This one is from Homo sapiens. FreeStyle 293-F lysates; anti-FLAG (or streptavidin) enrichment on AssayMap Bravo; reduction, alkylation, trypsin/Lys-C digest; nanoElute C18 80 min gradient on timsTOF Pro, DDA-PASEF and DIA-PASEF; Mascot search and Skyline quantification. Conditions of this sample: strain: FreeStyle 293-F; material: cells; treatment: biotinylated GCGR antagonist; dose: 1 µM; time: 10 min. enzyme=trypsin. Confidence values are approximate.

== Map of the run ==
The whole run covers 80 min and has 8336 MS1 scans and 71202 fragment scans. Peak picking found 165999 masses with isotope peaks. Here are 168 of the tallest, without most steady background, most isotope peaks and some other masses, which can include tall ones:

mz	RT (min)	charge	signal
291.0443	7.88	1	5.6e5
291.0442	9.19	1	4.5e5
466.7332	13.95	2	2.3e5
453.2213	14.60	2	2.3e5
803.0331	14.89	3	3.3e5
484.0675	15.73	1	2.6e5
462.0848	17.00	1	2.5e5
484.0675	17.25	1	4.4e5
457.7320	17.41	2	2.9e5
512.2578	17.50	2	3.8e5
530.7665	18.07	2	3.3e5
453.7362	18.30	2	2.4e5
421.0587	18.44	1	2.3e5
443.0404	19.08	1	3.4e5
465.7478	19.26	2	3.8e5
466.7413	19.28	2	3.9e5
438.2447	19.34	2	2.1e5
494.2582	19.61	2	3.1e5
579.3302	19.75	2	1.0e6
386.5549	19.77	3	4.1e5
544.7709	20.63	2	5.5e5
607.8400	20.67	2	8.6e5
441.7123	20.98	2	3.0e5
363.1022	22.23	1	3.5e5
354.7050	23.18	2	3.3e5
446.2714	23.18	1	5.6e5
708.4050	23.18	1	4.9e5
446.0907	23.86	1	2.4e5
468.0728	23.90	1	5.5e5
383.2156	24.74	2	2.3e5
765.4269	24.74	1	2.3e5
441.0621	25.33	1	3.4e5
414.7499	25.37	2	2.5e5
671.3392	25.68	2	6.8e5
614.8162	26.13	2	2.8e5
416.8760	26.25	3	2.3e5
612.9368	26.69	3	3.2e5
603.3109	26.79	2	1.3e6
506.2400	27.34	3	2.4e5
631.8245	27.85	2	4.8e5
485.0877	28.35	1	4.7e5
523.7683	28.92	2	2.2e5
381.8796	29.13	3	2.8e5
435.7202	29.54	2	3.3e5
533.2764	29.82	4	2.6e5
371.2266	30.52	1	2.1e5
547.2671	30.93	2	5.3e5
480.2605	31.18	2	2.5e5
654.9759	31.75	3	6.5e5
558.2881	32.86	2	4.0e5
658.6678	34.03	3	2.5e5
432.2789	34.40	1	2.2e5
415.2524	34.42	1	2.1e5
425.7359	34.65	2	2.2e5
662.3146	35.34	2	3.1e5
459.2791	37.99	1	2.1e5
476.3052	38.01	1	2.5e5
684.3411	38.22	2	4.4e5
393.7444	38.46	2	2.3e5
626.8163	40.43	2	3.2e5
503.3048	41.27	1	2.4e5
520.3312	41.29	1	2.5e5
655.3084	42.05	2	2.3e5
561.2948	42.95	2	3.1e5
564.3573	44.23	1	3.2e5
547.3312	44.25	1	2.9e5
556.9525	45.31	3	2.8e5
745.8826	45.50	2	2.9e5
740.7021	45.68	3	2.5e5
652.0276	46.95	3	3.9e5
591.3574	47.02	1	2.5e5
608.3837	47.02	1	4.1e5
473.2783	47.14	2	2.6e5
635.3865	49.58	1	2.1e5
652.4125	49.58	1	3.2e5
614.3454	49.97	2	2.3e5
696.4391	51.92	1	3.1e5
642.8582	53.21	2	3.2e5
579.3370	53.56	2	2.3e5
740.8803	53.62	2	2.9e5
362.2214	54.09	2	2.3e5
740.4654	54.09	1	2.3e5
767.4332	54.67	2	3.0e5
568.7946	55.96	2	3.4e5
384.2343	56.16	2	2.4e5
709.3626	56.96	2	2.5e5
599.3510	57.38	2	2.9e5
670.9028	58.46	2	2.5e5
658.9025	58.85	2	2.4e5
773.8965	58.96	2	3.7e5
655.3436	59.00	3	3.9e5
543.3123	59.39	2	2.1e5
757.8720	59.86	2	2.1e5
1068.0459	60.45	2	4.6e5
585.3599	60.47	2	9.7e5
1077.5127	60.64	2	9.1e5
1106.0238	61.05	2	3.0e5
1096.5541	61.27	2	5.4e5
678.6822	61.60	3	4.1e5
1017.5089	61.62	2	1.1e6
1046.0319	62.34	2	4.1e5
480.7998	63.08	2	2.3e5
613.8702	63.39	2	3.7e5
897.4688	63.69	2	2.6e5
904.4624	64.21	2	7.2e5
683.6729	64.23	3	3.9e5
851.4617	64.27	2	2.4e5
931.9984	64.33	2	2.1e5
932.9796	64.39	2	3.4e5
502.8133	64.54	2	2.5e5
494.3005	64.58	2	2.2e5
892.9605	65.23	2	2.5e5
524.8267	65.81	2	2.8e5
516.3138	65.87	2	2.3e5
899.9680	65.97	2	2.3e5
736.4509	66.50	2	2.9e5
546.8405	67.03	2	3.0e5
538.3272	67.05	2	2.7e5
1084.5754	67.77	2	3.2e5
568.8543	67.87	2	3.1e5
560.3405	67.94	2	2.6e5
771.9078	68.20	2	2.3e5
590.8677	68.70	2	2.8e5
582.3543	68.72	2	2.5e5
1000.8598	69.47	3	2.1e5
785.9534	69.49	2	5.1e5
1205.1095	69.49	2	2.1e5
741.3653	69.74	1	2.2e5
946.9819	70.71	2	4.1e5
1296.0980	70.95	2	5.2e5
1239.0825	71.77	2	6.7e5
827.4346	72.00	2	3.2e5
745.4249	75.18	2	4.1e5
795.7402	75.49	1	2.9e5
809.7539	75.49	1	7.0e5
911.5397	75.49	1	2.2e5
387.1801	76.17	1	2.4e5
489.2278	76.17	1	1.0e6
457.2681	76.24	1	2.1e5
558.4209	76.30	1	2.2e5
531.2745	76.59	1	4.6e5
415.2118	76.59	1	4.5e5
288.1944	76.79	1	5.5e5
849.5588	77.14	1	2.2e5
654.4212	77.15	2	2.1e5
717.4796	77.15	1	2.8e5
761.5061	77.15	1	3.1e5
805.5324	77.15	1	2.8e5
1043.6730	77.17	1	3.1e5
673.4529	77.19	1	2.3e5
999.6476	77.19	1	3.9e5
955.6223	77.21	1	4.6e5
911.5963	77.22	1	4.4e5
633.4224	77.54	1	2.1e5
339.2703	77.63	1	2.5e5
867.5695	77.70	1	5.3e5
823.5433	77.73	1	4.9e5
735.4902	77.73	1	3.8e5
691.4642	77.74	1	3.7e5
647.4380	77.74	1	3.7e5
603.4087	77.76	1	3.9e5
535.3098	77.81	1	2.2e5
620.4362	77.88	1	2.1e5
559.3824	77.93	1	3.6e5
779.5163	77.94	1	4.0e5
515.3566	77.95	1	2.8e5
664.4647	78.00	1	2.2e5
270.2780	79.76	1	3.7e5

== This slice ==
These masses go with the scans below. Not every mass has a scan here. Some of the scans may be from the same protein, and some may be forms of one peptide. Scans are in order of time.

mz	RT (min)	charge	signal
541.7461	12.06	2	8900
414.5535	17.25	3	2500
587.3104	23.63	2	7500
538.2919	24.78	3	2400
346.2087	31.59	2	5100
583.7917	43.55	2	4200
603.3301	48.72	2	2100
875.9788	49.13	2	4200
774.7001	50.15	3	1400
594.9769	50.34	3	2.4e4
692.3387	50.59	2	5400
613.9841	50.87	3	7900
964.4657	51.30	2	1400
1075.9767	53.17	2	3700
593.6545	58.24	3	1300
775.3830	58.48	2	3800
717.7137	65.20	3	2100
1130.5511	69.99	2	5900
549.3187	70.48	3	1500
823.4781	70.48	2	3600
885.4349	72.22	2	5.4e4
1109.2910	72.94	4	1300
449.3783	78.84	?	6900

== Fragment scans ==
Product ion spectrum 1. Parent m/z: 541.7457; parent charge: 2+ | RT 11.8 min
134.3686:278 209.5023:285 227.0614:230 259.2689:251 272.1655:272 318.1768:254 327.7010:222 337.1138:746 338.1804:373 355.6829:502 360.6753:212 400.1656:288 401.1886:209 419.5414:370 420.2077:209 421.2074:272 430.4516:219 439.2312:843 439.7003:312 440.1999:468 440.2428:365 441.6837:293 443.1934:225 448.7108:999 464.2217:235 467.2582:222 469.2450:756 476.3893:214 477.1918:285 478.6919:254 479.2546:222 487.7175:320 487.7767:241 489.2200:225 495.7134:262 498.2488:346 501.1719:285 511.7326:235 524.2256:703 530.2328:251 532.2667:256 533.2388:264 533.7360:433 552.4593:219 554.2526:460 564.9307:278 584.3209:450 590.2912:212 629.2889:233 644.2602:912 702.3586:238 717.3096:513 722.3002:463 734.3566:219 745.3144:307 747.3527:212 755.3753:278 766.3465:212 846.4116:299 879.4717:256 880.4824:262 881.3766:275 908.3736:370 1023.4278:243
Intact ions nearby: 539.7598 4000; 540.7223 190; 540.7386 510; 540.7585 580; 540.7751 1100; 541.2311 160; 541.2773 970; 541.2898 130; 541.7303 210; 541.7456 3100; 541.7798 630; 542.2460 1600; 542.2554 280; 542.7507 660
Peptide candidates:
1. GEADRDTYR (80%)
2. something else (20%)
From: Small ribosomal subunit protein eS10 (RPS10, P46783), if the peptide is right
Peak labels: 338.1804 = y2+ | 355.6829 = y5++ | 439.2312 = y3+ | 440.1999 = y7-NH3++ | 448.7108 = y7++ | 533.2388 = precursor-NH3++ | 554.2526 = y4+ | 644.2602 = b6+ | 717.3096 = a7+ | 745.3144 = b7+ | 908.3736 = b8+

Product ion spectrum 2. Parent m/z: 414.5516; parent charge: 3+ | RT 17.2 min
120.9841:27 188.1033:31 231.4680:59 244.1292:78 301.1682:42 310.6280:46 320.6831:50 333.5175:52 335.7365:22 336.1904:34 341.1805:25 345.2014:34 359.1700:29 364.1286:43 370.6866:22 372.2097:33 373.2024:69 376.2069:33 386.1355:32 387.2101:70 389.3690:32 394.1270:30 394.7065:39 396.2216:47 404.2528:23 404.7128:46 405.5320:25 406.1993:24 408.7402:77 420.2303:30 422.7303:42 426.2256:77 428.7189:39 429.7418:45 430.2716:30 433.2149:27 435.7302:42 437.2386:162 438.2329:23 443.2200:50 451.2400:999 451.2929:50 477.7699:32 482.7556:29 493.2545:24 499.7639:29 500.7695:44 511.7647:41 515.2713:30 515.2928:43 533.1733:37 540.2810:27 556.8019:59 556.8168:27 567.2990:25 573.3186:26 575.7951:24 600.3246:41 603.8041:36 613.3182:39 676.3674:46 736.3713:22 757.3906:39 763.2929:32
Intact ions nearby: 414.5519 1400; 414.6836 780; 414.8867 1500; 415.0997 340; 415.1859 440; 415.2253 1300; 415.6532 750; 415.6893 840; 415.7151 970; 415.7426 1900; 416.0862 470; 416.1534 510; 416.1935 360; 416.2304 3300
Peptide candidates: no reliable match

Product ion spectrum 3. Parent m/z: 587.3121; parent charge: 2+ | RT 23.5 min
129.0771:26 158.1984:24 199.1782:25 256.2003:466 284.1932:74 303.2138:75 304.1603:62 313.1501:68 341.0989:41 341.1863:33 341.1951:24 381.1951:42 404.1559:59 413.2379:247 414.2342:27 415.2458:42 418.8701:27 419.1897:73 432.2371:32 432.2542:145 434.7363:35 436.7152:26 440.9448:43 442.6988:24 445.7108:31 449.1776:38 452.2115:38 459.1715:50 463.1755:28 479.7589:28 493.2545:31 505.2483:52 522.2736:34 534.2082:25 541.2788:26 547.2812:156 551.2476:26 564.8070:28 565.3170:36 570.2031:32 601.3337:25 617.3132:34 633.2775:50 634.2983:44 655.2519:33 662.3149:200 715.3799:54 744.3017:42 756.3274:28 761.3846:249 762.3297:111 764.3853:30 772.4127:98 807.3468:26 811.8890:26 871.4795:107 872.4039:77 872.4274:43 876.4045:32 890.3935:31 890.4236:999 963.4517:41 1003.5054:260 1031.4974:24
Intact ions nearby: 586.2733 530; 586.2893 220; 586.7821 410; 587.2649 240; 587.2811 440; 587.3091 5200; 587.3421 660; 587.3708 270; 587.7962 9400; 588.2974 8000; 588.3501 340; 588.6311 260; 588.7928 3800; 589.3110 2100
Peptide candidates:
1. [Carbamidomethyl]-LIEVDDERK (85%)
2. something else (15%)
From: Small ribosomal subunit protein eS6 (RPS6, P62753)
Peak labels: 256.2003 = a2+ | 284.1932 = b2+ | 303.2138 = y2+ | 381.1951 = y6++ | 413.2379 = b3+ | 432.2542 = y3+ | 436.7152 = y7-H2O++ | 445.7108 = y7++ | 459.1715 = int(EVDD) | 493.2545 = y8-H2O++ | 505.2483 = b8-H2O++ | 547.2812 = y4+ | 662.3149 = y5+ | 761.3846 = y6+ | 872.4039 = y7-H2O+ | 890.4236 = y7+ | 1003.5054 = y8+

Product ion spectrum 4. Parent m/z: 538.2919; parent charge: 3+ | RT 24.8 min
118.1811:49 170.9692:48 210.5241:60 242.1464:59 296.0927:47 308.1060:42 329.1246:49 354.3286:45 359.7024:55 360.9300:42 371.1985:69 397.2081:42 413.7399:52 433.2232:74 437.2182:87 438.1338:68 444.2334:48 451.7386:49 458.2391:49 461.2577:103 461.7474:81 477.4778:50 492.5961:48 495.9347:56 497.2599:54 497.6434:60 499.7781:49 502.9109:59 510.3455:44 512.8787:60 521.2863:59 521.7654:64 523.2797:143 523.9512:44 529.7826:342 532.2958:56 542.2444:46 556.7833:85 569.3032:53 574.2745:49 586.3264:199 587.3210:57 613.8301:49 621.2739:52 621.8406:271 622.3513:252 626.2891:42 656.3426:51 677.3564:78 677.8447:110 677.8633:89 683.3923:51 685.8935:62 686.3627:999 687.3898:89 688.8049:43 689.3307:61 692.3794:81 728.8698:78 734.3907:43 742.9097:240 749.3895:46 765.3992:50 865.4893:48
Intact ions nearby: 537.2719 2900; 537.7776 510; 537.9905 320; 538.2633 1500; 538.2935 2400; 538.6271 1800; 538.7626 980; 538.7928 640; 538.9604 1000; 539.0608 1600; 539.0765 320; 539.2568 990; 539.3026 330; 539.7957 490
Peptide candidates: no peptide assigned

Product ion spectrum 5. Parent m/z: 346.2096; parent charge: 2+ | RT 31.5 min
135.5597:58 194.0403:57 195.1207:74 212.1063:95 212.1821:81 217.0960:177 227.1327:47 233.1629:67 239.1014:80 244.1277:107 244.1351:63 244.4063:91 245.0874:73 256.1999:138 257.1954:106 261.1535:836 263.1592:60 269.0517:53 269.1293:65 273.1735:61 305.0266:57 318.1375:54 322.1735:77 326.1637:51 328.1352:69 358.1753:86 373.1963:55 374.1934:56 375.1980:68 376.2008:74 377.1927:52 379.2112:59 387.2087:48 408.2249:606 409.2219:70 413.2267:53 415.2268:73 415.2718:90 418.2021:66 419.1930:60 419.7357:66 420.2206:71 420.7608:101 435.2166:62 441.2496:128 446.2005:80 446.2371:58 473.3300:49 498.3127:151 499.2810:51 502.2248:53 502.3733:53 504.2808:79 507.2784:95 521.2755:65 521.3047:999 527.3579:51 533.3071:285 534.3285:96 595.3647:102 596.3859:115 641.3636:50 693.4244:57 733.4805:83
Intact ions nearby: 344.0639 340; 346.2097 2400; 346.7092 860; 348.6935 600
Peptide candidates:
1. KKSSGGK (50%)
2. something else (50%)
From: HLA class I histocompatibility antigen, alpha chain E (HLA-E, P13747), if the peptide is right
Peak labels: 244.1277 = y3-NH3+ | 257.1954 = b2+ | 261.1535 = y3+ | 435.2166 = y5+

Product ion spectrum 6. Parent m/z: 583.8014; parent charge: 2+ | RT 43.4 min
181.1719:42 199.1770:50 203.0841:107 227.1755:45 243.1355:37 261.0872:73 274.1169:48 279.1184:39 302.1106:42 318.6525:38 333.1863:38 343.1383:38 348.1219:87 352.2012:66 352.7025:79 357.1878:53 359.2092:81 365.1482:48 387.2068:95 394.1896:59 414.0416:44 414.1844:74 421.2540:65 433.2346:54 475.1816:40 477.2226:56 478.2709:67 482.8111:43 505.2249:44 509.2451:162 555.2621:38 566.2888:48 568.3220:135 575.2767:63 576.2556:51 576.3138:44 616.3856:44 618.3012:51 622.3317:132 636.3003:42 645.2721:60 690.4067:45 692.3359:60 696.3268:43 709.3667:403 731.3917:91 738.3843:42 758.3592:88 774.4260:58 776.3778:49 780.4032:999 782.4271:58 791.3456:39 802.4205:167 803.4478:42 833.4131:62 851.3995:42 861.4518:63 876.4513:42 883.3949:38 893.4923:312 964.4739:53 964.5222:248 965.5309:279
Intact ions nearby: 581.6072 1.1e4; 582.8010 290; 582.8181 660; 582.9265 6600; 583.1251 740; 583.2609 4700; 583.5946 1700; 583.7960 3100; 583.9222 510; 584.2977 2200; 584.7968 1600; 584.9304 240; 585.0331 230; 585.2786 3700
Peptide candidates:
1. AMAIASLNGYR (99%)
From: ELAV-like protein 1 (ELAVL1, Q15717) (or a close relative)
Peak labels: 203.0841 = b2+ | 274.1169 = b3+ | 359.2092 = a4+ | 387.2068 = b4+ | 509.2451 = y4+ | 622.3317 = y5+ | 692.3359 = y6-NH3+ | 709.3667 = y6+ | 780.4032 = y7+ | 876.4513 = y8-NH3+ | 893.4923 = y8+ | 964.5222 = y9+ | 965.5309 = y9+ isotope

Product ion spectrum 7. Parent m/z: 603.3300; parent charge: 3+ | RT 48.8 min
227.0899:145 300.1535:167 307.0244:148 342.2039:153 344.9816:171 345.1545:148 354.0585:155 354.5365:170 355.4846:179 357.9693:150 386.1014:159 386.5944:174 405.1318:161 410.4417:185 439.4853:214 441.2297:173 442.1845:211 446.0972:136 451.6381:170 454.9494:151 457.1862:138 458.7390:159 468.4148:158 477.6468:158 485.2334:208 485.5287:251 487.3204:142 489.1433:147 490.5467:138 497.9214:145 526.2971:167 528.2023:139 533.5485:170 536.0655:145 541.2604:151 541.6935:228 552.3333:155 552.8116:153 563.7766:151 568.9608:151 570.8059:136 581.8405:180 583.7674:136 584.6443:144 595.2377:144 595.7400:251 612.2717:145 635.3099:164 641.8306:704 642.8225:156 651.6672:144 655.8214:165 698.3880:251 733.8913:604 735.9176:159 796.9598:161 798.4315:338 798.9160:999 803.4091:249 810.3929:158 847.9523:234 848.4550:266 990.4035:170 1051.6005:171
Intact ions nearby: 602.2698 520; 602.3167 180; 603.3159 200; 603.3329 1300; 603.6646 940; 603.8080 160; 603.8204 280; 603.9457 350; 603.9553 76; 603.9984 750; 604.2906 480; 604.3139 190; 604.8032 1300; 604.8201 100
Peptide candidates:
1. LVEALC[Carbamidomethyl]AEH[Carbamidomethyl]QINLIK (35%)
2. LVEALC[Carbamidomethyl]AE[Carbamidomethyl]HQINLIK (5%)
3. something else (60%)
Too few site-determining ions to place the modification firmly.
From: Small ribosomal subunit protein eS12 (RPS12, P25398), if the peptide is right
Peak labels for the first candidate: 300.1535 = int(VEA) | 342.2039 = b3+ | 487.3204 = y4+ | 526.2971 = y8++ | 552.8116 = y9-H2O++ | 641.8306 = y10++ | 698.3880 = y11++ | 733.8913 = y12++ | 847.9523 = y14++ | 848.4550 = y14++ isotope | 1051.6005 = y8+

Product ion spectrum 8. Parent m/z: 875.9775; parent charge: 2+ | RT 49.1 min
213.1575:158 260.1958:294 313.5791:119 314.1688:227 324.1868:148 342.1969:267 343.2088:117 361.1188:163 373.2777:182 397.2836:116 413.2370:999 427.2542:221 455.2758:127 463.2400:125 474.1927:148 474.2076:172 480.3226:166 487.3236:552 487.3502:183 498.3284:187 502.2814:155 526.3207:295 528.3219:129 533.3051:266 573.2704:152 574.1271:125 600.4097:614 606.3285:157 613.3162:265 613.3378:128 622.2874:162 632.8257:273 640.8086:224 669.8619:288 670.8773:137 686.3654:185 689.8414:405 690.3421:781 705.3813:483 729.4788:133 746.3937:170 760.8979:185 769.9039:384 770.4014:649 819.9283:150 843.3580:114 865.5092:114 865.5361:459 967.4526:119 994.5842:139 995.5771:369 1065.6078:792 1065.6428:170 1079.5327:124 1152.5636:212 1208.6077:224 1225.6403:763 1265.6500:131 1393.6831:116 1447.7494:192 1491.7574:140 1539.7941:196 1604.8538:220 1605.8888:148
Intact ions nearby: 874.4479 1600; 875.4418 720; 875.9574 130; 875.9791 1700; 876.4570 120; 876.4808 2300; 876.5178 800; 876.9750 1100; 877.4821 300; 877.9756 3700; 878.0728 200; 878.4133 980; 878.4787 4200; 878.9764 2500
Peptide candidates:
1. LVEALC[Carbamidomethyl]AEHQINLIK (99%)
From: Small ribosomal subunit protein eS12 (RPS12, P25398)
Peak labels: 213.1575 = b2+ | 260.1958 = y2+ | 314.1688 = int(EAL) | 324.1868 = b3-H2O+ | 342.1969 = b3+ | 361.1188 = int(C[Carbamidomethyl]AE) | 373.2777 = y3+ | 413.2370 = b4+ | 487.3236 = y4+ | 498.3284 = a5+ | 526.3207 = b5+ | 533.3051 = y9++ | 600.4097 = y5+ | 613.3162 = y10++ | 632.8257 = b11++ | 669.8619 = y11++ | 686.3654 = b6+ | 689.8414 = b12++ | 705.3813 = y12++ | 746.3937 = b13++ | 760.8979 = y13-H2O++ | 769.9039 = y13++ | 770.4014 = y13++ isotope | 865.5361 = y7+ | 994.5842 = y8+ | 1065.6078 = y9+ | 1208.6077 = y10-NH3+ | 1225.6403 = y10+ | 1491.7574 = b13+ | 1604.8538 = b14+

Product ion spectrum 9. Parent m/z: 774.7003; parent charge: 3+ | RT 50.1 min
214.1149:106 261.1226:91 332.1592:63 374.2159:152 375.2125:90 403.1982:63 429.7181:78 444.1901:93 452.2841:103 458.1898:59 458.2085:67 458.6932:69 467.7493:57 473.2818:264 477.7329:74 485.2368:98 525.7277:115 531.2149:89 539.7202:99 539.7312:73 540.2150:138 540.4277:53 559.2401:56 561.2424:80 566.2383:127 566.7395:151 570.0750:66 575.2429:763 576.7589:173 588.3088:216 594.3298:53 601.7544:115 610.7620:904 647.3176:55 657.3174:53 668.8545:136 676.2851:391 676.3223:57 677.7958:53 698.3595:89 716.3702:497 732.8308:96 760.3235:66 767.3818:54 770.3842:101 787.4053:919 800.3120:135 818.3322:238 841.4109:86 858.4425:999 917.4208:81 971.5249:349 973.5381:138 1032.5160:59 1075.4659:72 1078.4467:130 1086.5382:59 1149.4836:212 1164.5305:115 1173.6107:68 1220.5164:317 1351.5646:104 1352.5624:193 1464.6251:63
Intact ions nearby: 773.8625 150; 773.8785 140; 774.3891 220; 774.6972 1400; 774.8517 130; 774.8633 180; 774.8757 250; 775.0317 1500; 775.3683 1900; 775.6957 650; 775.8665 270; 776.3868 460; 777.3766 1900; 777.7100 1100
Peptide candidates:
1. [Carbamidomethyl]-ADRDESSPYAAMLAAQDVAQR (25%)
2. ADRD[Carbamidomethyl]ESSPYAAMLAAQDVAQR (10%)
3. AD[Carbamidomethyl]RDESSPYAAMLAAQDVAQR (10%)
4. ADRDE[Carbamidomethyl]SSPYAAMLAAQDVAQR (5%)
5. something else (50%)
Too few site-determining ions to place the modification firmly.
From: Small ribosomal subunit protein uS11 (RPS14, P62263), if the peptide is right
Peak labels for the first candidate: 261.1226 = int(PY) | 332.1592 = int(PYA) | 374.2159 = y3+ | 403.1982 = int(PYAA) | 429.7181 = y8++ | 458.1898 = b8++ | 473.2818 = y4+ | 531.2149 = b9-NH3++ | 539.7202 = b9++ | 566.2383 = b10-H2O++ | 566.7395 = b10-NH3++ | 575.2429 = b10++ | 588.3088 = y5+ | 601.7544 = b11-H2O++ | 610.7620 = b11++ | 647.3176 = int(PYAAML) | 676.2851 = b12++ | 698.3595 = y6-H2O+ | 716.3702 = y6+ | 732.8308 = b13++ | 770.3842 = y7-NH3+ | 787.4053 = y7+ | 800.3120 = b7-H2O+ | 818.3322 = b7+ | 841.4109 = y8-NH3+ | 858.4425 = y8+ | 971.5249 = y9+ | 1078.4467 = b9+ | 1149.4836 = b10+ | 1173.6107 = y11+ | 1220.5164 = b11+ | 1351.5646 = b12+ | 1464.6251 = b13+

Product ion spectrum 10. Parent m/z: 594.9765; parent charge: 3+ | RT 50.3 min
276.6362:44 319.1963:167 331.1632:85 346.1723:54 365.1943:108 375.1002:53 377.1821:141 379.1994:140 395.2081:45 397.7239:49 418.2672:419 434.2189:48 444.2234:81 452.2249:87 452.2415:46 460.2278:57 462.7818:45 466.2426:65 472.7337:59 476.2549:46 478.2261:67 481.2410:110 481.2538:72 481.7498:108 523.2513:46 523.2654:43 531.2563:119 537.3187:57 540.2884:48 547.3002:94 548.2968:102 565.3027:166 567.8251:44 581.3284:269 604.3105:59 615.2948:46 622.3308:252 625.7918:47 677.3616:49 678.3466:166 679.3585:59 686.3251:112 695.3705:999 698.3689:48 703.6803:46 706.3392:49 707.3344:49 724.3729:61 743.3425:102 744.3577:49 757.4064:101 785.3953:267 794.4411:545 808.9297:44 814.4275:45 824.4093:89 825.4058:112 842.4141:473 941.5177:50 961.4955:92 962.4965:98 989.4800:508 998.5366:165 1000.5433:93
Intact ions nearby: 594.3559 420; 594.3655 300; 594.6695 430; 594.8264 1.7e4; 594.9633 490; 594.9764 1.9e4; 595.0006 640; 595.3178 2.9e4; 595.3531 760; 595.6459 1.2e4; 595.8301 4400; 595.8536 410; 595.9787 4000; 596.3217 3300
Peptide candidates:
1. VAGHSLGYGFVNYVTAK (99%)
From: ELAV-like protein 1 (ELAVL1, Q15717)
Peak labels: 319.1963 = y3+ | 365.1943 = b4+ | 377.1821 = int(VNY) | 397.7239 = y7++ | 418.2672 = y4+ | 434.2189 = b5-H2O+ | 452.2249 = b5+ | 478.2261 = int(NYVT) | 547.3002 = b6-H2O+ | 565.3027 = b6+ | 581.3284 = y5+ | 604.3105 = b7-H2O+ | 622.3308 = b7+ | 677.3616 = y6-H2O+ | 678.3466 = y6-NH3+ | 695.3705 = y6+ | 785.3953 = b8+ | 794.4411 = y7+ | 824.4093 = b9-H2O+ | 842.4141 = b9+ | 941.5177 = y8+ | 961.4955 = a10+ | 962.4965 = a10+ isotope | 989.4800 = b10+ | 998.5366 = y9+

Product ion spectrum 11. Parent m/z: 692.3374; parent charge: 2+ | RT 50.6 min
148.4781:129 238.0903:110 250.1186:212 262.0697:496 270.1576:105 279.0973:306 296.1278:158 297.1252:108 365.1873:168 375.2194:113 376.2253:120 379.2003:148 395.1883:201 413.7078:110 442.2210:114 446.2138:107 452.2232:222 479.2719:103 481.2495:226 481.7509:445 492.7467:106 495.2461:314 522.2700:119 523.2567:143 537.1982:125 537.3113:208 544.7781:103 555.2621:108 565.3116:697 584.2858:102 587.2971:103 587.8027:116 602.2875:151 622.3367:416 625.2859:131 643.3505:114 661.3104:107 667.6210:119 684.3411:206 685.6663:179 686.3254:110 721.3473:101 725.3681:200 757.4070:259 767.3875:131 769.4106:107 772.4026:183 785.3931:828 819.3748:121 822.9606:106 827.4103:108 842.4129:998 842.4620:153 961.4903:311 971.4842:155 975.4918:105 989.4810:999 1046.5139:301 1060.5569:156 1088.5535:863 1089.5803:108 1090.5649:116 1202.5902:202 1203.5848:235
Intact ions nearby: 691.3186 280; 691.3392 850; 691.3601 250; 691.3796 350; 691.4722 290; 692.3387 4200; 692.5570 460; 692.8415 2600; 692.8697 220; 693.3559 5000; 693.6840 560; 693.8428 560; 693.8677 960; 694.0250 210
Relative to scan 10, the neutral mass is about 399.25 Da lighter. Recurring here: that scan's b4+, b5+, b6+, b7+, b8+, b9+ and b10+. Shifted by that mass: scan 10's y6+ to 296.1278 (y2+ here), y7+ to 395.1883 (y3+ here).
Peptide candidates:
1. VAGHSLGYGFVNY (99%)
From: ELAV-like protein 1 (ELAVL1, Q15717)
Peak labels: 279.0973 = y2-NH3+ | 296.1278 = y2+ | 365.1873 = b4+ | 395.1883 = y3+ | 452.2232 = b5+ | 495.2461 = b10++ | 537.3113 = a6+ | 544.7781 = b11++ | 565.3116 = b6+ | 622.3367 = b7+ | 767.3875 = b8-H2O+ | 785.3931 = b8+ | 819.3748 = y7+ | 842.4129 = b9+ | 961.4903 = a10+ | 971.4842 = b10-H2O+ | 989.4810 = b10+ | 1060.5569 = a11+ | 1088.5535 = b11+ | 1202.5902 = b12+ | 1203.5848 = b12+ isotope

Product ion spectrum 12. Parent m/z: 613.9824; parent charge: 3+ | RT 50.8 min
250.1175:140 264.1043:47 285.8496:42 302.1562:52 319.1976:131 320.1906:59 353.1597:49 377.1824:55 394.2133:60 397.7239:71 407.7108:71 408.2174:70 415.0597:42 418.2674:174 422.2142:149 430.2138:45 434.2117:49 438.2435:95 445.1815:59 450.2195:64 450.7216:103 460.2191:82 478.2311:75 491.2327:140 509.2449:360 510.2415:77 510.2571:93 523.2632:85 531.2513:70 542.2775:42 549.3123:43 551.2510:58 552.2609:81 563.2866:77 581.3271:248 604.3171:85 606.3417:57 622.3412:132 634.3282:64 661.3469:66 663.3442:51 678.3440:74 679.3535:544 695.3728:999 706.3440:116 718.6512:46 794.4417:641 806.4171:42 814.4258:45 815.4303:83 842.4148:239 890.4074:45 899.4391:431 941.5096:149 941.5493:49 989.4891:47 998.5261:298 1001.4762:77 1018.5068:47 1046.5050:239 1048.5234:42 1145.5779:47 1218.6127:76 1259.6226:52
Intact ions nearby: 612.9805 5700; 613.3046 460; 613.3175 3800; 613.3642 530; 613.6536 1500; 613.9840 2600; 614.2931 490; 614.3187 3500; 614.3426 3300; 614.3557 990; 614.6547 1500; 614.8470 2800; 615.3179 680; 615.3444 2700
Peptide candidates:
1. [Carbamidomethyl]-VAGHSLGYGFVNYVTAK (50%)
2. VAGH[Carbamidomethyl]SLGYGFVNYVTAK (20%)
3. something else (30%)
Too few site-determining ions to place the modification firmly.
From: ELAV-like protein 1 (ELAVL1, Q15717), if the peptide is right
Peak labels for the first candidate: 319.1976 = y3+ | 353.1597 = int(AGHS) | 377.1824 = int(VNY) | 397.7239 = y7++ | 418.2674 = y4+ | 422.2142 = b4+ | 450.2195 = b9++ | 478.2311 = int(NYVT) | 491.2327 = b5-H2O+ | 509.2449 = b5+ | 581.3271 = y5+ | 604.3171 = b6-H2O+ | 661.3469 = b7-H2O+ | 678.3440 = y6-NH3+ | 679.3535 = b7+ | 695.3728 = y6+ | 794.4417 = y7+ | 814.4258 = a8+ | 842.4148 = b8+ | 899.4391 = b9+ | 941.5096 = y8+ | 998.5261 = y9+ | 1018.5068 = a10+ | 1046.5050 = b10+ | 1145.5779 = b11+ | 1218.6127 = y11+ | 1259.6226 = b12+

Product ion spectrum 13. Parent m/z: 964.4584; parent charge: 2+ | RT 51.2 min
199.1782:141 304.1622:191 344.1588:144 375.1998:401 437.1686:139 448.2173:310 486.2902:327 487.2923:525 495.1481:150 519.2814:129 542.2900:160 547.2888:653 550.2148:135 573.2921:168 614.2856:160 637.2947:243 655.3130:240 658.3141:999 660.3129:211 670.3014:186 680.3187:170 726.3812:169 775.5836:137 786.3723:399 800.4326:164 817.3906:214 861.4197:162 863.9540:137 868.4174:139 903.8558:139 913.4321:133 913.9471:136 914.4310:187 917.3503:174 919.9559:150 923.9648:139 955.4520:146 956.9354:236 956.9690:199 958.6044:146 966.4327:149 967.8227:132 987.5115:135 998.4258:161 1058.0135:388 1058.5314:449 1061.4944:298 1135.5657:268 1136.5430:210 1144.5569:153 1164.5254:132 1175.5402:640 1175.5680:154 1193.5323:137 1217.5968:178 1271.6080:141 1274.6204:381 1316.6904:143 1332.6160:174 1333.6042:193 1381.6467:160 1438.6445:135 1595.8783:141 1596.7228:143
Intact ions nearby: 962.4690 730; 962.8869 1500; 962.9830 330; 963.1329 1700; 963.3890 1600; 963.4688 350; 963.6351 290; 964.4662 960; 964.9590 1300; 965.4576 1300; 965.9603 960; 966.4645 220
Peptide candidates:
1. [Carbamidomethyl]-LYGGVC[Carbamidomethyl]YAGIDTDPELK (40%)
2. something else (60%)
From: Cytoplasmic polyadenylation element-binding protein 2 (CPEB2, Q7Z5Q1) (or a close relative), if the peptide is right
Peak labels: 448.2173 = b4+ | 486.2902 = y4+ | 547.2888 = b5+ | 817.3906 = y7+ | 955.4520 = precursor-H2O++ | 987.5115 = y9+ | 998.4258 = b9+ | 1058.5314 = y10+ | 1381.6467 = y12+

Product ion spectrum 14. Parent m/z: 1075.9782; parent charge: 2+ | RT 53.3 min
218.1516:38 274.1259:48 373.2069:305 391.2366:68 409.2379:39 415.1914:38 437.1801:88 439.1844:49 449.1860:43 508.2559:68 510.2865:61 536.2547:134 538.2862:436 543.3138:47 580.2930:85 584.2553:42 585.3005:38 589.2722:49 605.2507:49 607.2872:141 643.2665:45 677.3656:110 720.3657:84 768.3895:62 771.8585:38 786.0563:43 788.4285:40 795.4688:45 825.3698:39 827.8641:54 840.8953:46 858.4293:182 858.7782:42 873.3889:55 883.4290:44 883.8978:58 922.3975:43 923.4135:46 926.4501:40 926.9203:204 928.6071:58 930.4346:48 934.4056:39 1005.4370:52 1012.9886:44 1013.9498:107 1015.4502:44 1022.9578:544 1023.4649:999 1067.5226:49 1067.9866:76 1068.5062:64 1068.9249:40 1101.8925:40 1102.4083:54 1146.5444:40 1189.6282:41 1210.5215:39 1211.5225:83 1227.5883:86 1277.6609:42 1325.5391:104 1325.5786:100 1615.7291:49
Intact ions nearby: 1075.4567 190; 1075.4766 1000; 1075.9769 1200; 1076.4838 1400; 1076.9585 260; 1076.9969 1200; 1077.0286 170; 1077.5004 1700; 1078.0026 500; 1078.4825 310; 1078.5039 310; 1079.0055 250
Peptide candidates:
1. LC[Carbamidomethyl]YVALDFEQEMAMVASSS (50%)
2. something else (50%)
From: POTE ankyrin domain family member J (POTEJ, P0CG39), if the peptide is right
Peak labels: 274.1259 = b2+ | 437.1801 = b3+ | 508.2559 = a4+ | 536.2547 = b4+ | 589.2722 = b5-H2O+ | 607.2872 = b5+ | 720.3657 = b6+ | 1615.7291 = y15+

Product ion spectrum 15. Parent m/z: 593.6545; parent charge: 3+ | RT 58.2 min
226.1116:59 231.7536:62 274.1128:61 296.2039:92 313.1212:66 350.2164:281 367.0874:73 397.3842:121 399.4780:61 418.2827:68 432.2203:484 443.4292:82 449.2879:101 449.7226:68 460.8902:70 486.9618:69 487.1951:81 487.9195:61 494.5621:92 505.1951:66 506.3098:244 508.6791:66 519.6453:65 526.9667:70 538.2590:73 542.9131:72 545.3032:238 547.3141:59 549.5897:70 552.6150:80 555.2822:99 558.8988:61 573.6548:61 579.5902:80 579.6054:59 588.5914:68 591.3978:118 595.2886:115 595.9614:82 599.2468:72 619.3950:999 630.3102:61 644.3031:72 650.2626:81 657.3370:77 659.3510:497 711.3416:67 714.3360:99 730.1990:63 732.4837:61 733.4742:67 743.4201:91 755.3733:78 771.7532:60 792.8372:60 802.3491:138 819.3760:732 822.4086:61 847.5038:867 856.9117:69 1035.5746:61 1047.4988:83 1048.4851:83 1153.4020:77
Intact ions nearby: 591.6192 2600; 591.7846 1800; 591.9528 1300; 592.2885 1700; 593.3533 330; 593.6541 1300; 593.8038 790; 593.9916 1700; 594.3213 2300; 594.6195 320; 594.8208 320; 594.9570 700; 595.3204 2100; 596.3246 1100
Peptide candidates:
1. VHIVGILDIC[Carbamidomethyl]NLGNNK (99%)
From: RPA-related protein RADX (RADX, Q6NSI4)
Peak labels: 350.2164 = b3+ | 432.2203 = y4+ | 449.2879 = b4+ | 506.3098 = b5+ | 545.3032 = y5+ | 591.3978 = a6+ | 619.3950 = b6+ | 657.3370 = y12-NH3++ | 659.3510 = y6+ | 732.4837 = b7+ | 802.3491 = y7-NH3+ | 819.3760 = y7+ | 847.5038 = b8+ | 1047.4988 = y9+

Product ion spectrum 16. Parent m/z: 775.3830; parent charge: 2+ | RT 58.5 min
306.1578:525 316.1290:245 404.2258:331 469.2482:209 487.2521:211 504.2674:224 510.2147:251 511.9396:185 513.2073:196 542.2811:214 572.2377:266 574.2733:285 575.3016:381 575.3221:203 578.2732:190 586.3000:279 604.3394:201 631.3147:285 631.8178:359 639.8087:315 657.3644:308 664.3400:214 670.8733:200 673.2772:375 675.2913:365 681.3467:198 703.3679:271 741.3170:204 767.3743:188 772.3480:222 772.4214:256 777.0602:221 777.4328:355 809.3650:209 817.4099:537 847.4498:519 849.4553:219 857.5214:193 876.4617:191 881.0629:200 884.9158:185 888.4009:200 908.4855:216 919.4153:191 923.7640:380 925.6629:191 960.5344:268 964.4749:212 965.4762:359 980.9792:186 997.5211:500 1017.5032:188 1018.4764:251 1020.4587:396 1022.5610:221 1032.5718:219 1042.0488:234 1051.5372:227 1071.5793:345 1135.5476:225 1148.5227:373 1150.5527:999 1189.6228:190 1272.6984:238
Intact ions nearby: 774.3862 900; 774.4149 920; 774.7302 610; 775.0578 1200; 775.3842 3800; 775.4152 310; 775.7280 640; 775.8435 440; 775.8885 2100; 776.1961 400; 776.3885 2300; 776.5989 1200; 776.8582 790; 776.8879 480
Peptide candidates:
1. ASLQWFNQALEDK (99%)
From: Nuclear envelope pore membrane protein POM 121 (POM121, Q96HA1) (or a close relative)
Peak labels: 504.2674 = y4+ | 575.3016 = y5+ | 586.3000 = b5+ | 639.8087 = y10++ | 703.3679 = y6+ | 817.4099 = y7+ | 964.4749 = y8+ | 1150.5527 = y9+

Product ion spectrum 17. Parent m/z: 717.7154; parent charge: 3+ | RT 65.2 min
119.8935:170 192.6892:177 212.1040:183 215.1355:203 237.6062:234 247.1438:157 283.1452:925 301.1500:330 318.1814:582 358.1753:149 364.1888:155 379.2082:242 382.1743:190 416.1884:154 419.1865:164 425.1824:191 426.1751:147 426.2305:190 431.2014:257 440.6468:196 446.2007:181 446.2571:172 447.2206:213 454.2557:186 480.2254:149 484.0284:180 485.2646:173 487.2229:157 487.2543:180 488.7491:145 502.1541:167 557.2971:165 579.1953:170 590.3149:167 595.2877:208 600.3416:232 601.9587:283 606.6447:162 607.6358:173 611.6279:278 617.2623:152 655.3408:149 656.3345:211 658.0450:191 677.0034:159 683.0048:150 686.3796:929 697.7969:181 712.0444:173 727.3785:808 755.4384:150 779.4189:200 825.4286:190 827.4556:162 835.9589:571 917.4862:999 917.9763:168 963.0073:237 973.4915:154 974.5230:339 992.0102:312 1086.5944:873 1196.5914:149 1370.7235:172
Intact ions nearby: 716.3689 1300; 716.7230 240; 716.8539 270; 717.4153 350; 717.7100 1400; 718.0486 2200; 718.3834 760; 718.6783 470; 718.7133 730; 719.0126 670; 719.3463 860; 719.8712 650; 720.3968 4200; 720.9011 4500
Peptide candidates:
1. AVFYNSVNGIIFVHDLTNK (99%)
From: Rab-like protein 3 (RABL3, Q5HYI8)
Peak labels: 301.1500 = int(NSV) | 318.1814 = b3+ | 358.1753 = int(SVNG) | 364.1888 = y6++ | 425.1824 = int(FYN) | 487.2543 = y8++ | 590.3149 = y5+ | 595.2877 = b5+ | 600.3416 = y10++ | 712.0444 = precursor-NH3+++ | 727.3785 = y6+ | 835.9589 = y15++ | 917.4862 = y16++ | 973.4915 = y8+ | 1086.5944 = y9+ | 1370.7235 = y12+

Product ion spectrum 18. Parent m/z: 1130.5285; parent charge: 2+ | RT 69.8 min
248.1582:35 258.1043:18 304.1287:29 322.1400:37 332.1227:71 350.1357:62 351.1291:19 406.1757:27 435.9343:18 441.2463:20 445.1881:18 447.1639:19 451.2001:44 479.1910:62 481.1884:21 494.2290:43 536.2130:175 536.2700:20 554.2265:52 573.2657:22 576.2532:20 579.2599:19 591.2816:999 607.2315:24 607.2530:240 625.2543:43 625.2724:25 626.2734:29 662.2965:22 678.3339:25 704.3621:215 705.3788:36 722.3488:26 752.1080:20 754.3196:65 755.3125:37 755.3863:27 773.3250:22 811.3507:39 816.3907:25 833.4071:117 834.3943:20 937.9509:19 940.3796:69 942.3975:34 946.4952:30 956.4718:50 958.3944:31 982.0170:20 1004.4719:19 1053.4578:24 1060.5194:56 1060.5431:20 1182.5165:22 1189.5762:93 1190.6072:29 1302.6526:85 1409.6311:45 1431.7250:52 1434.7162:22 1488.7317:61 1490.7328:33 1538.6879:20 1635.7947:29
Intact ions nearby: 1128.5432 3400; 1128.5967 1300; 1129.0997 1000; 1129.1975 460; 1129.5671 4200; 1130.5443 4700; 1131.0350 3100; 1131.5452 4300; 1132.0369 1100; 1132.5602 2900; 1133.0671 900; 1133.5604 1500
Peptide candidates:
1. E[Carbamidomethyl]YFGAFGEIENIELPMDTK (35%)
2. [Carbamidomethyl]-EYFGAFGEIENIELPMDTK (15%)
3. something else (50%)
Too few site-determining ions to place the modification firmly.
From: Heterogeneous nuclear ribonucleoprotein D-like (HNRNPDL, O14979), if the peptide is right
Peak labels for the first candidate: 248.1582 = y2+ | 322.1400 = a2+ | 332.1227 = b2-H2O+ | 350.1357 = b2+ | 479.1910 = b3-H2O+ | 494.2290 = y4+ | 536.2130 = b4-H2O+ | 554.2265 = b4+ | 573.2657 = y5-H2O+ | 591.2816 = y5+ | 607.2530 = b5-H2O+ | 625.2543 = b5+ | 704.3621 = y6+ | 754.3196 = b6-H2O+ | 811.3507 = b7-H2O+ | 816.3907 = y7-NH3+ | 833.4071 = y7+ | 940.3796 = b8-H2O+ | 946.4952 = y8+ | 958.3944 = b8+ | 1053.4578 = b9-H2O+ | 1060.5431 = y9+ | 1182.5165 = b10-H2O+ | 1189.5762 = y10+ | 1302.6526 = y11+ | 1409.6311 = b12-H2O+ | 1431.7250 = y12+ | 1488.7317 = y13+ | 1538.6879 = b13-H2O+ | 1635.7947 = y14+

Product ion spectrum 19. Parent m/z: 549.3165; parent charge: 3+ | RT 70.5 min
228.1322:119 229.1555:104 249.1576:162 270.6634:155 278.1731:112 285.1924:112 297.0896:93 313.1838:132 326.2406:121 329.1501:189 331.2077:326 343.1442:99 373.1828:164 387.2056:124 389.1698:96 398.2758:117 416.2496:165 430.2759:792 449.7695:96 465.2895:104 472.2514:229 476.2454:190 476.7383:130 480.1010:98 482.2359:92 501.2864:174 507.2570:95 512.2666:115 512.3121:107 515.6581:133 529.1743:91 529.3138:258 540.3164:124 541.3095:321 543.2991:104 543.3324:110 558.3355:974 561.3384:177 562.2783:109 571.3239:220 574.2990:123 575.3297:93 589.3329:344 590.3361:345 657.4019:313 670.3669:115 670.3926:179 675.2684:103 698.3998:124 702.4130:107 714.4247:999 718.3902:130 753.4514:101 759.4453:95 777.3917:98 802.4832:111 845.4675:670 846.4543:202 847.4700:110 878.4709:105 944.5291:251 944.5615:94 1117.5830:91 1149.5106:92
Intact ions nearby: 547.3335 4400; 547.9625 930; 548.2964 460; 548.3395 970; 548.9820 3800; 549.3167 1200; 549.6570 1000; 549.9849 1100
Peptide candidates:
1. YLAQIIVMGVQVVGR (99%)
From: Mitochondrial import inner membrane translocase subunit TIM16 (PAM16, Q9Y3D7) (or a close relative)
Peak labels: 228.1322 = int(VQ) | 249.1576 = a2+ | 313.1838 = int(LAQ) | 326.2406 = int(IIV) | 331.2077 = y3+ | 387.2056 = int(VMGV) | 430.2759 = y4+ | 476.2454 = b4+ | 529.3138 = y10++ | 541.3095 = y5-NH3+ | 558.3355 = y5+ | 561.3384 = a5+ | 571.3239 = b5-H2O+ | 589.3329 = b5+ | 657.4019 = y6+ | 702.4130 = b6+ | 714.4247 = y7+ | 845.4675 = y8+ | 944.5291 = y9+

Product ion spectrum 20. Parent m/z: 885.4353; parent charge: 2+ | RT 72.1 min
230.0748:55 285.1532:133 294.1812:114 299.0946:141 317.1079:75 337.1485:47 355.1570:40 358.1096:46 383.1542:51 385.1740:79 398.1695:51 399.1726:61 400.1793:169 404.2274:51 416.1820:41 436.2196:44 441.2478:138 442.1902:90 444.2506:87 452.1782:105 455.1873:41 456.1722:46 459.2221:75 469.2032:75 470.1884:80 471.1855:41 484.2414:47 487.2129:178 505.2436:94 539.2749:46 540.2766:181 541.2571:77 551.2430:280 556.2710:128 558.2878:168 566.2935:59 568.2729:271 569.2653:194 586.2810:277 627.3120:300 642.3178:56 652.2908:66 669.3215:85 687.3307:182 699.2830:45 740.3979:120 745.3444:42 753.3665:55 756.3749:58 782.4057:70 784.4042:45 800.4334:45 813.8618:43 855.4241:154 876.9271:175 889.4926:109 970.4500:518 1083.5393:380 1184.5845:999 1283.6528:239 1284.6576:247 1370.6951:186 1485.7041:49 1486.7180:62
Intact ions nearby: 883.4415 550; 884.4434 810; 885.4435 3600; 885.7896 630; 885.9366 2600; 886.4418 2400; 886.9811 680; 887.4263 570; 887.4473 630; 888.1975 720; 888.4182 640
Peptide candidates: unassigned

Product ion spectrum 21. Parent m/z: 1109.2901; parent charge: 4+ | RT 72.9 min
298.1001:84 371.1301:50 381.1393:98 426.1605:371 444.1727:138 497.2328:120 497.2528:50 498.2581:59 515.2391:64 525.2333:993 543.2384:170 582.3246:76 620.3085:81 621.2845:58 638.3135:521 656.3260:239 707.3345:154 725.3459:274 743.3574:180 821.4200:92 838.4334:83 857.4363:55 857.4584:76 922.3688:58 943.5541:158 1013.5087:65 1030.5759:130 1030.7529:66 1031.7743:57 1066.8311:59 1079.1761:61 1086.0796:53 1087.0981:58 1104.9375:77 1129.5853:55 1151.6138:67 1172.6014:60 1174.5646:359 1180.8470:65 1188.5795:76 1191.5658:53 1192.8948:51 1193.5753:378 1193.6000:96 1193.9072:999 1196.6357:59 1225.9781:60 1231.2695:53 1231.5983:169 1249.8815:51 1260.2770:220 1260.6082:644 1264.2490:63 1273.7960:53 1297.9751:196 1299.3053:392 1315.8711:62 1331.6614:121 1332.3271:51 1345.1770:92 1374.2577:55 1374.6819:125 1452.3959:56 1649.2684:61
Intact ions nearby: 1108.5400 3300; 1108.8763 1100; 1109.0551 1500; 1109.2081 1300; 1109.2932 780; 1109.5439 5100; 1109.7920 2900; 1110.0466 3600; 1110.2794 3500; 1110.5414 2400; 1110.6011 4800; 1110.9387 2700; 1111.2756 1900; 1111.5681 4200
Peptide candidates:
1. EE[Carbamidomethyl]QVISLGPQVAEGENVFGVC[Carbamidomethyl]HIFASFNDTFVHVTDLSGK (15%)
2. E[Carbamidomethyl]EQVISLGPQVAEGENVFGVC[Carbamidomethyl]HIFASFNDTFVHVTDLSGK (10%)
3. [Carbamidomethyl]-EEQVISLGPQVAEGENVFGVC[Carbamidomethyl]HIFASFNDTFVHVTDLSGK (10%)
4. something else (65%)
Too few site-determining ions to place the modification firmly.
From: Small ribosomal subunit protein uS11 (RPS14, P62263), if the peptide is right
Peak labels for the first candidate: 298.1001 = b2-H2O+ | 426.1605 = b3-H2O+ | 444.1727 = b3+ | 525.2333 = b4-H2O+ | 543.2384 = b4+ | 638.3135 = b5-H2O+ | 656.3260 = b5+ | 725.3459 = b6-H2O+ | 743.3574 = b6+ | 838.4334 = b7-H2O+ | 1174.5646 = y32+++ | 1188.5795 = y21-H2O++ | 1193.5753 = y33+++ | 1193.9072 = y33+++ isotope | 1231.2695 = y34+++ | 1231.5983 = y34+++ isotope | 1260.2770 = y35+++ | 1260.6082 = y35+++ isotope | 1297.9751 = y36+++

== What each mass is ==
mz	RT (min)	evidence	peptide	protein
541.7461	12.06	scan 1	GEADRDTYR (uncertain)	RPS10, if the peptide is right
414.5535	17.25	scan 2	unlabelled	-
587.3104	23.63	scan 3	[Carbamidomethyl]-LIEVDDERK	RPS6
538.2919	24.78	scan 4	unlabelled	-
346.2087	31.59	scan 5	KKSSGGK (uncertain)	HLA-E, if the peptide is right
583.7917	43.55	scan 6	AMAIASLNGYR	ELAVL1 (or a close relative)
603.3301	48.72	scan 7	LVEALC[Carbamidomethyl]AEH[Carbamidomethyl]QINLIK (only a guess)	RPS12, if the peptide is right
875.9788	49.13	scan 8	LVEALC[Carbamidomethyl]AEHQINLIK	RPS12
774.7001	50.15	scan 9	[Carbamidomethyl]-ADRDESSPYAAMLAAQDVAQR (only a guess)	RPS14, if the peptide is right
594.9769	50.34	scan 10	VAGHSLGYGFVNYVTAK	ELAVL1
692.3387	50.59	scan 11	VAGHSLGYGFVNY	ELAVL1
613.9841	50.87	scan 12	[Carbamidomethyl]-VAGHSLGYGFVNYVTAK (only a guess)	ELAVL1, if the peptide is right
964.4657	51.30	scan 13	[Carbamidomethyl]-LYGGVC[Carbamidomethyl]YAGIDTDPELK (only a guess)	CPEB2 (or a close relative), if the peptide is right
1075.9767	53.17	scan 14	LC[Carbamidomethyl]YVALDFEQEMAMVASSS (uncertain)	POTEJ, if the peptide is right
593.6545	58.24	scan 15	VHIVGILDIC[Carbamidomethyl]NLGNNK	RADX
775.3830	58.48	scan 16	ASLQWFNQALEDK	POM121 (or a close relative)
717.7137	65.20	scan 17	AVFYNSVNGIIFVHDLTNK	RABL3
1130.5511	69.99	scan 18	E[Carbamidomethyl]YFGAFGEIENIELPMDTK (only a guess)	HNRNPDL, if the peptide is right
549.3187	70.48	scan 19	YLAQIIVMGVQVVGR	PAM16 (or a close relative)
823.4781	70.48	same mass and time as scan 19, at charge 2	YLAQIIVMGVQVVGR	PAM16 (or a close relative)
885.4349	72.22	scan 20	unlabelled	-
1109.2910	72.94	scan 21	EE[Carbamidomethyl]QVISLGPQVAEGENVFGVC[Carbamidomethyl]HIFASFNDTFVHVTDLSGK (only a guess)	RPS14, if the peptide is right
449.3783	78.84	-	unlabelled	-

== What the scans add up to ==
- Scans 6, 10 and 11: 3 peptides of ELAV-like protein 1 (ELAVL1, Q15717). These scans cover residues 56-72 and 299-309 of its 326 residues. 1 of the peptides could also come from a close relative. Scan 12 may belong here too.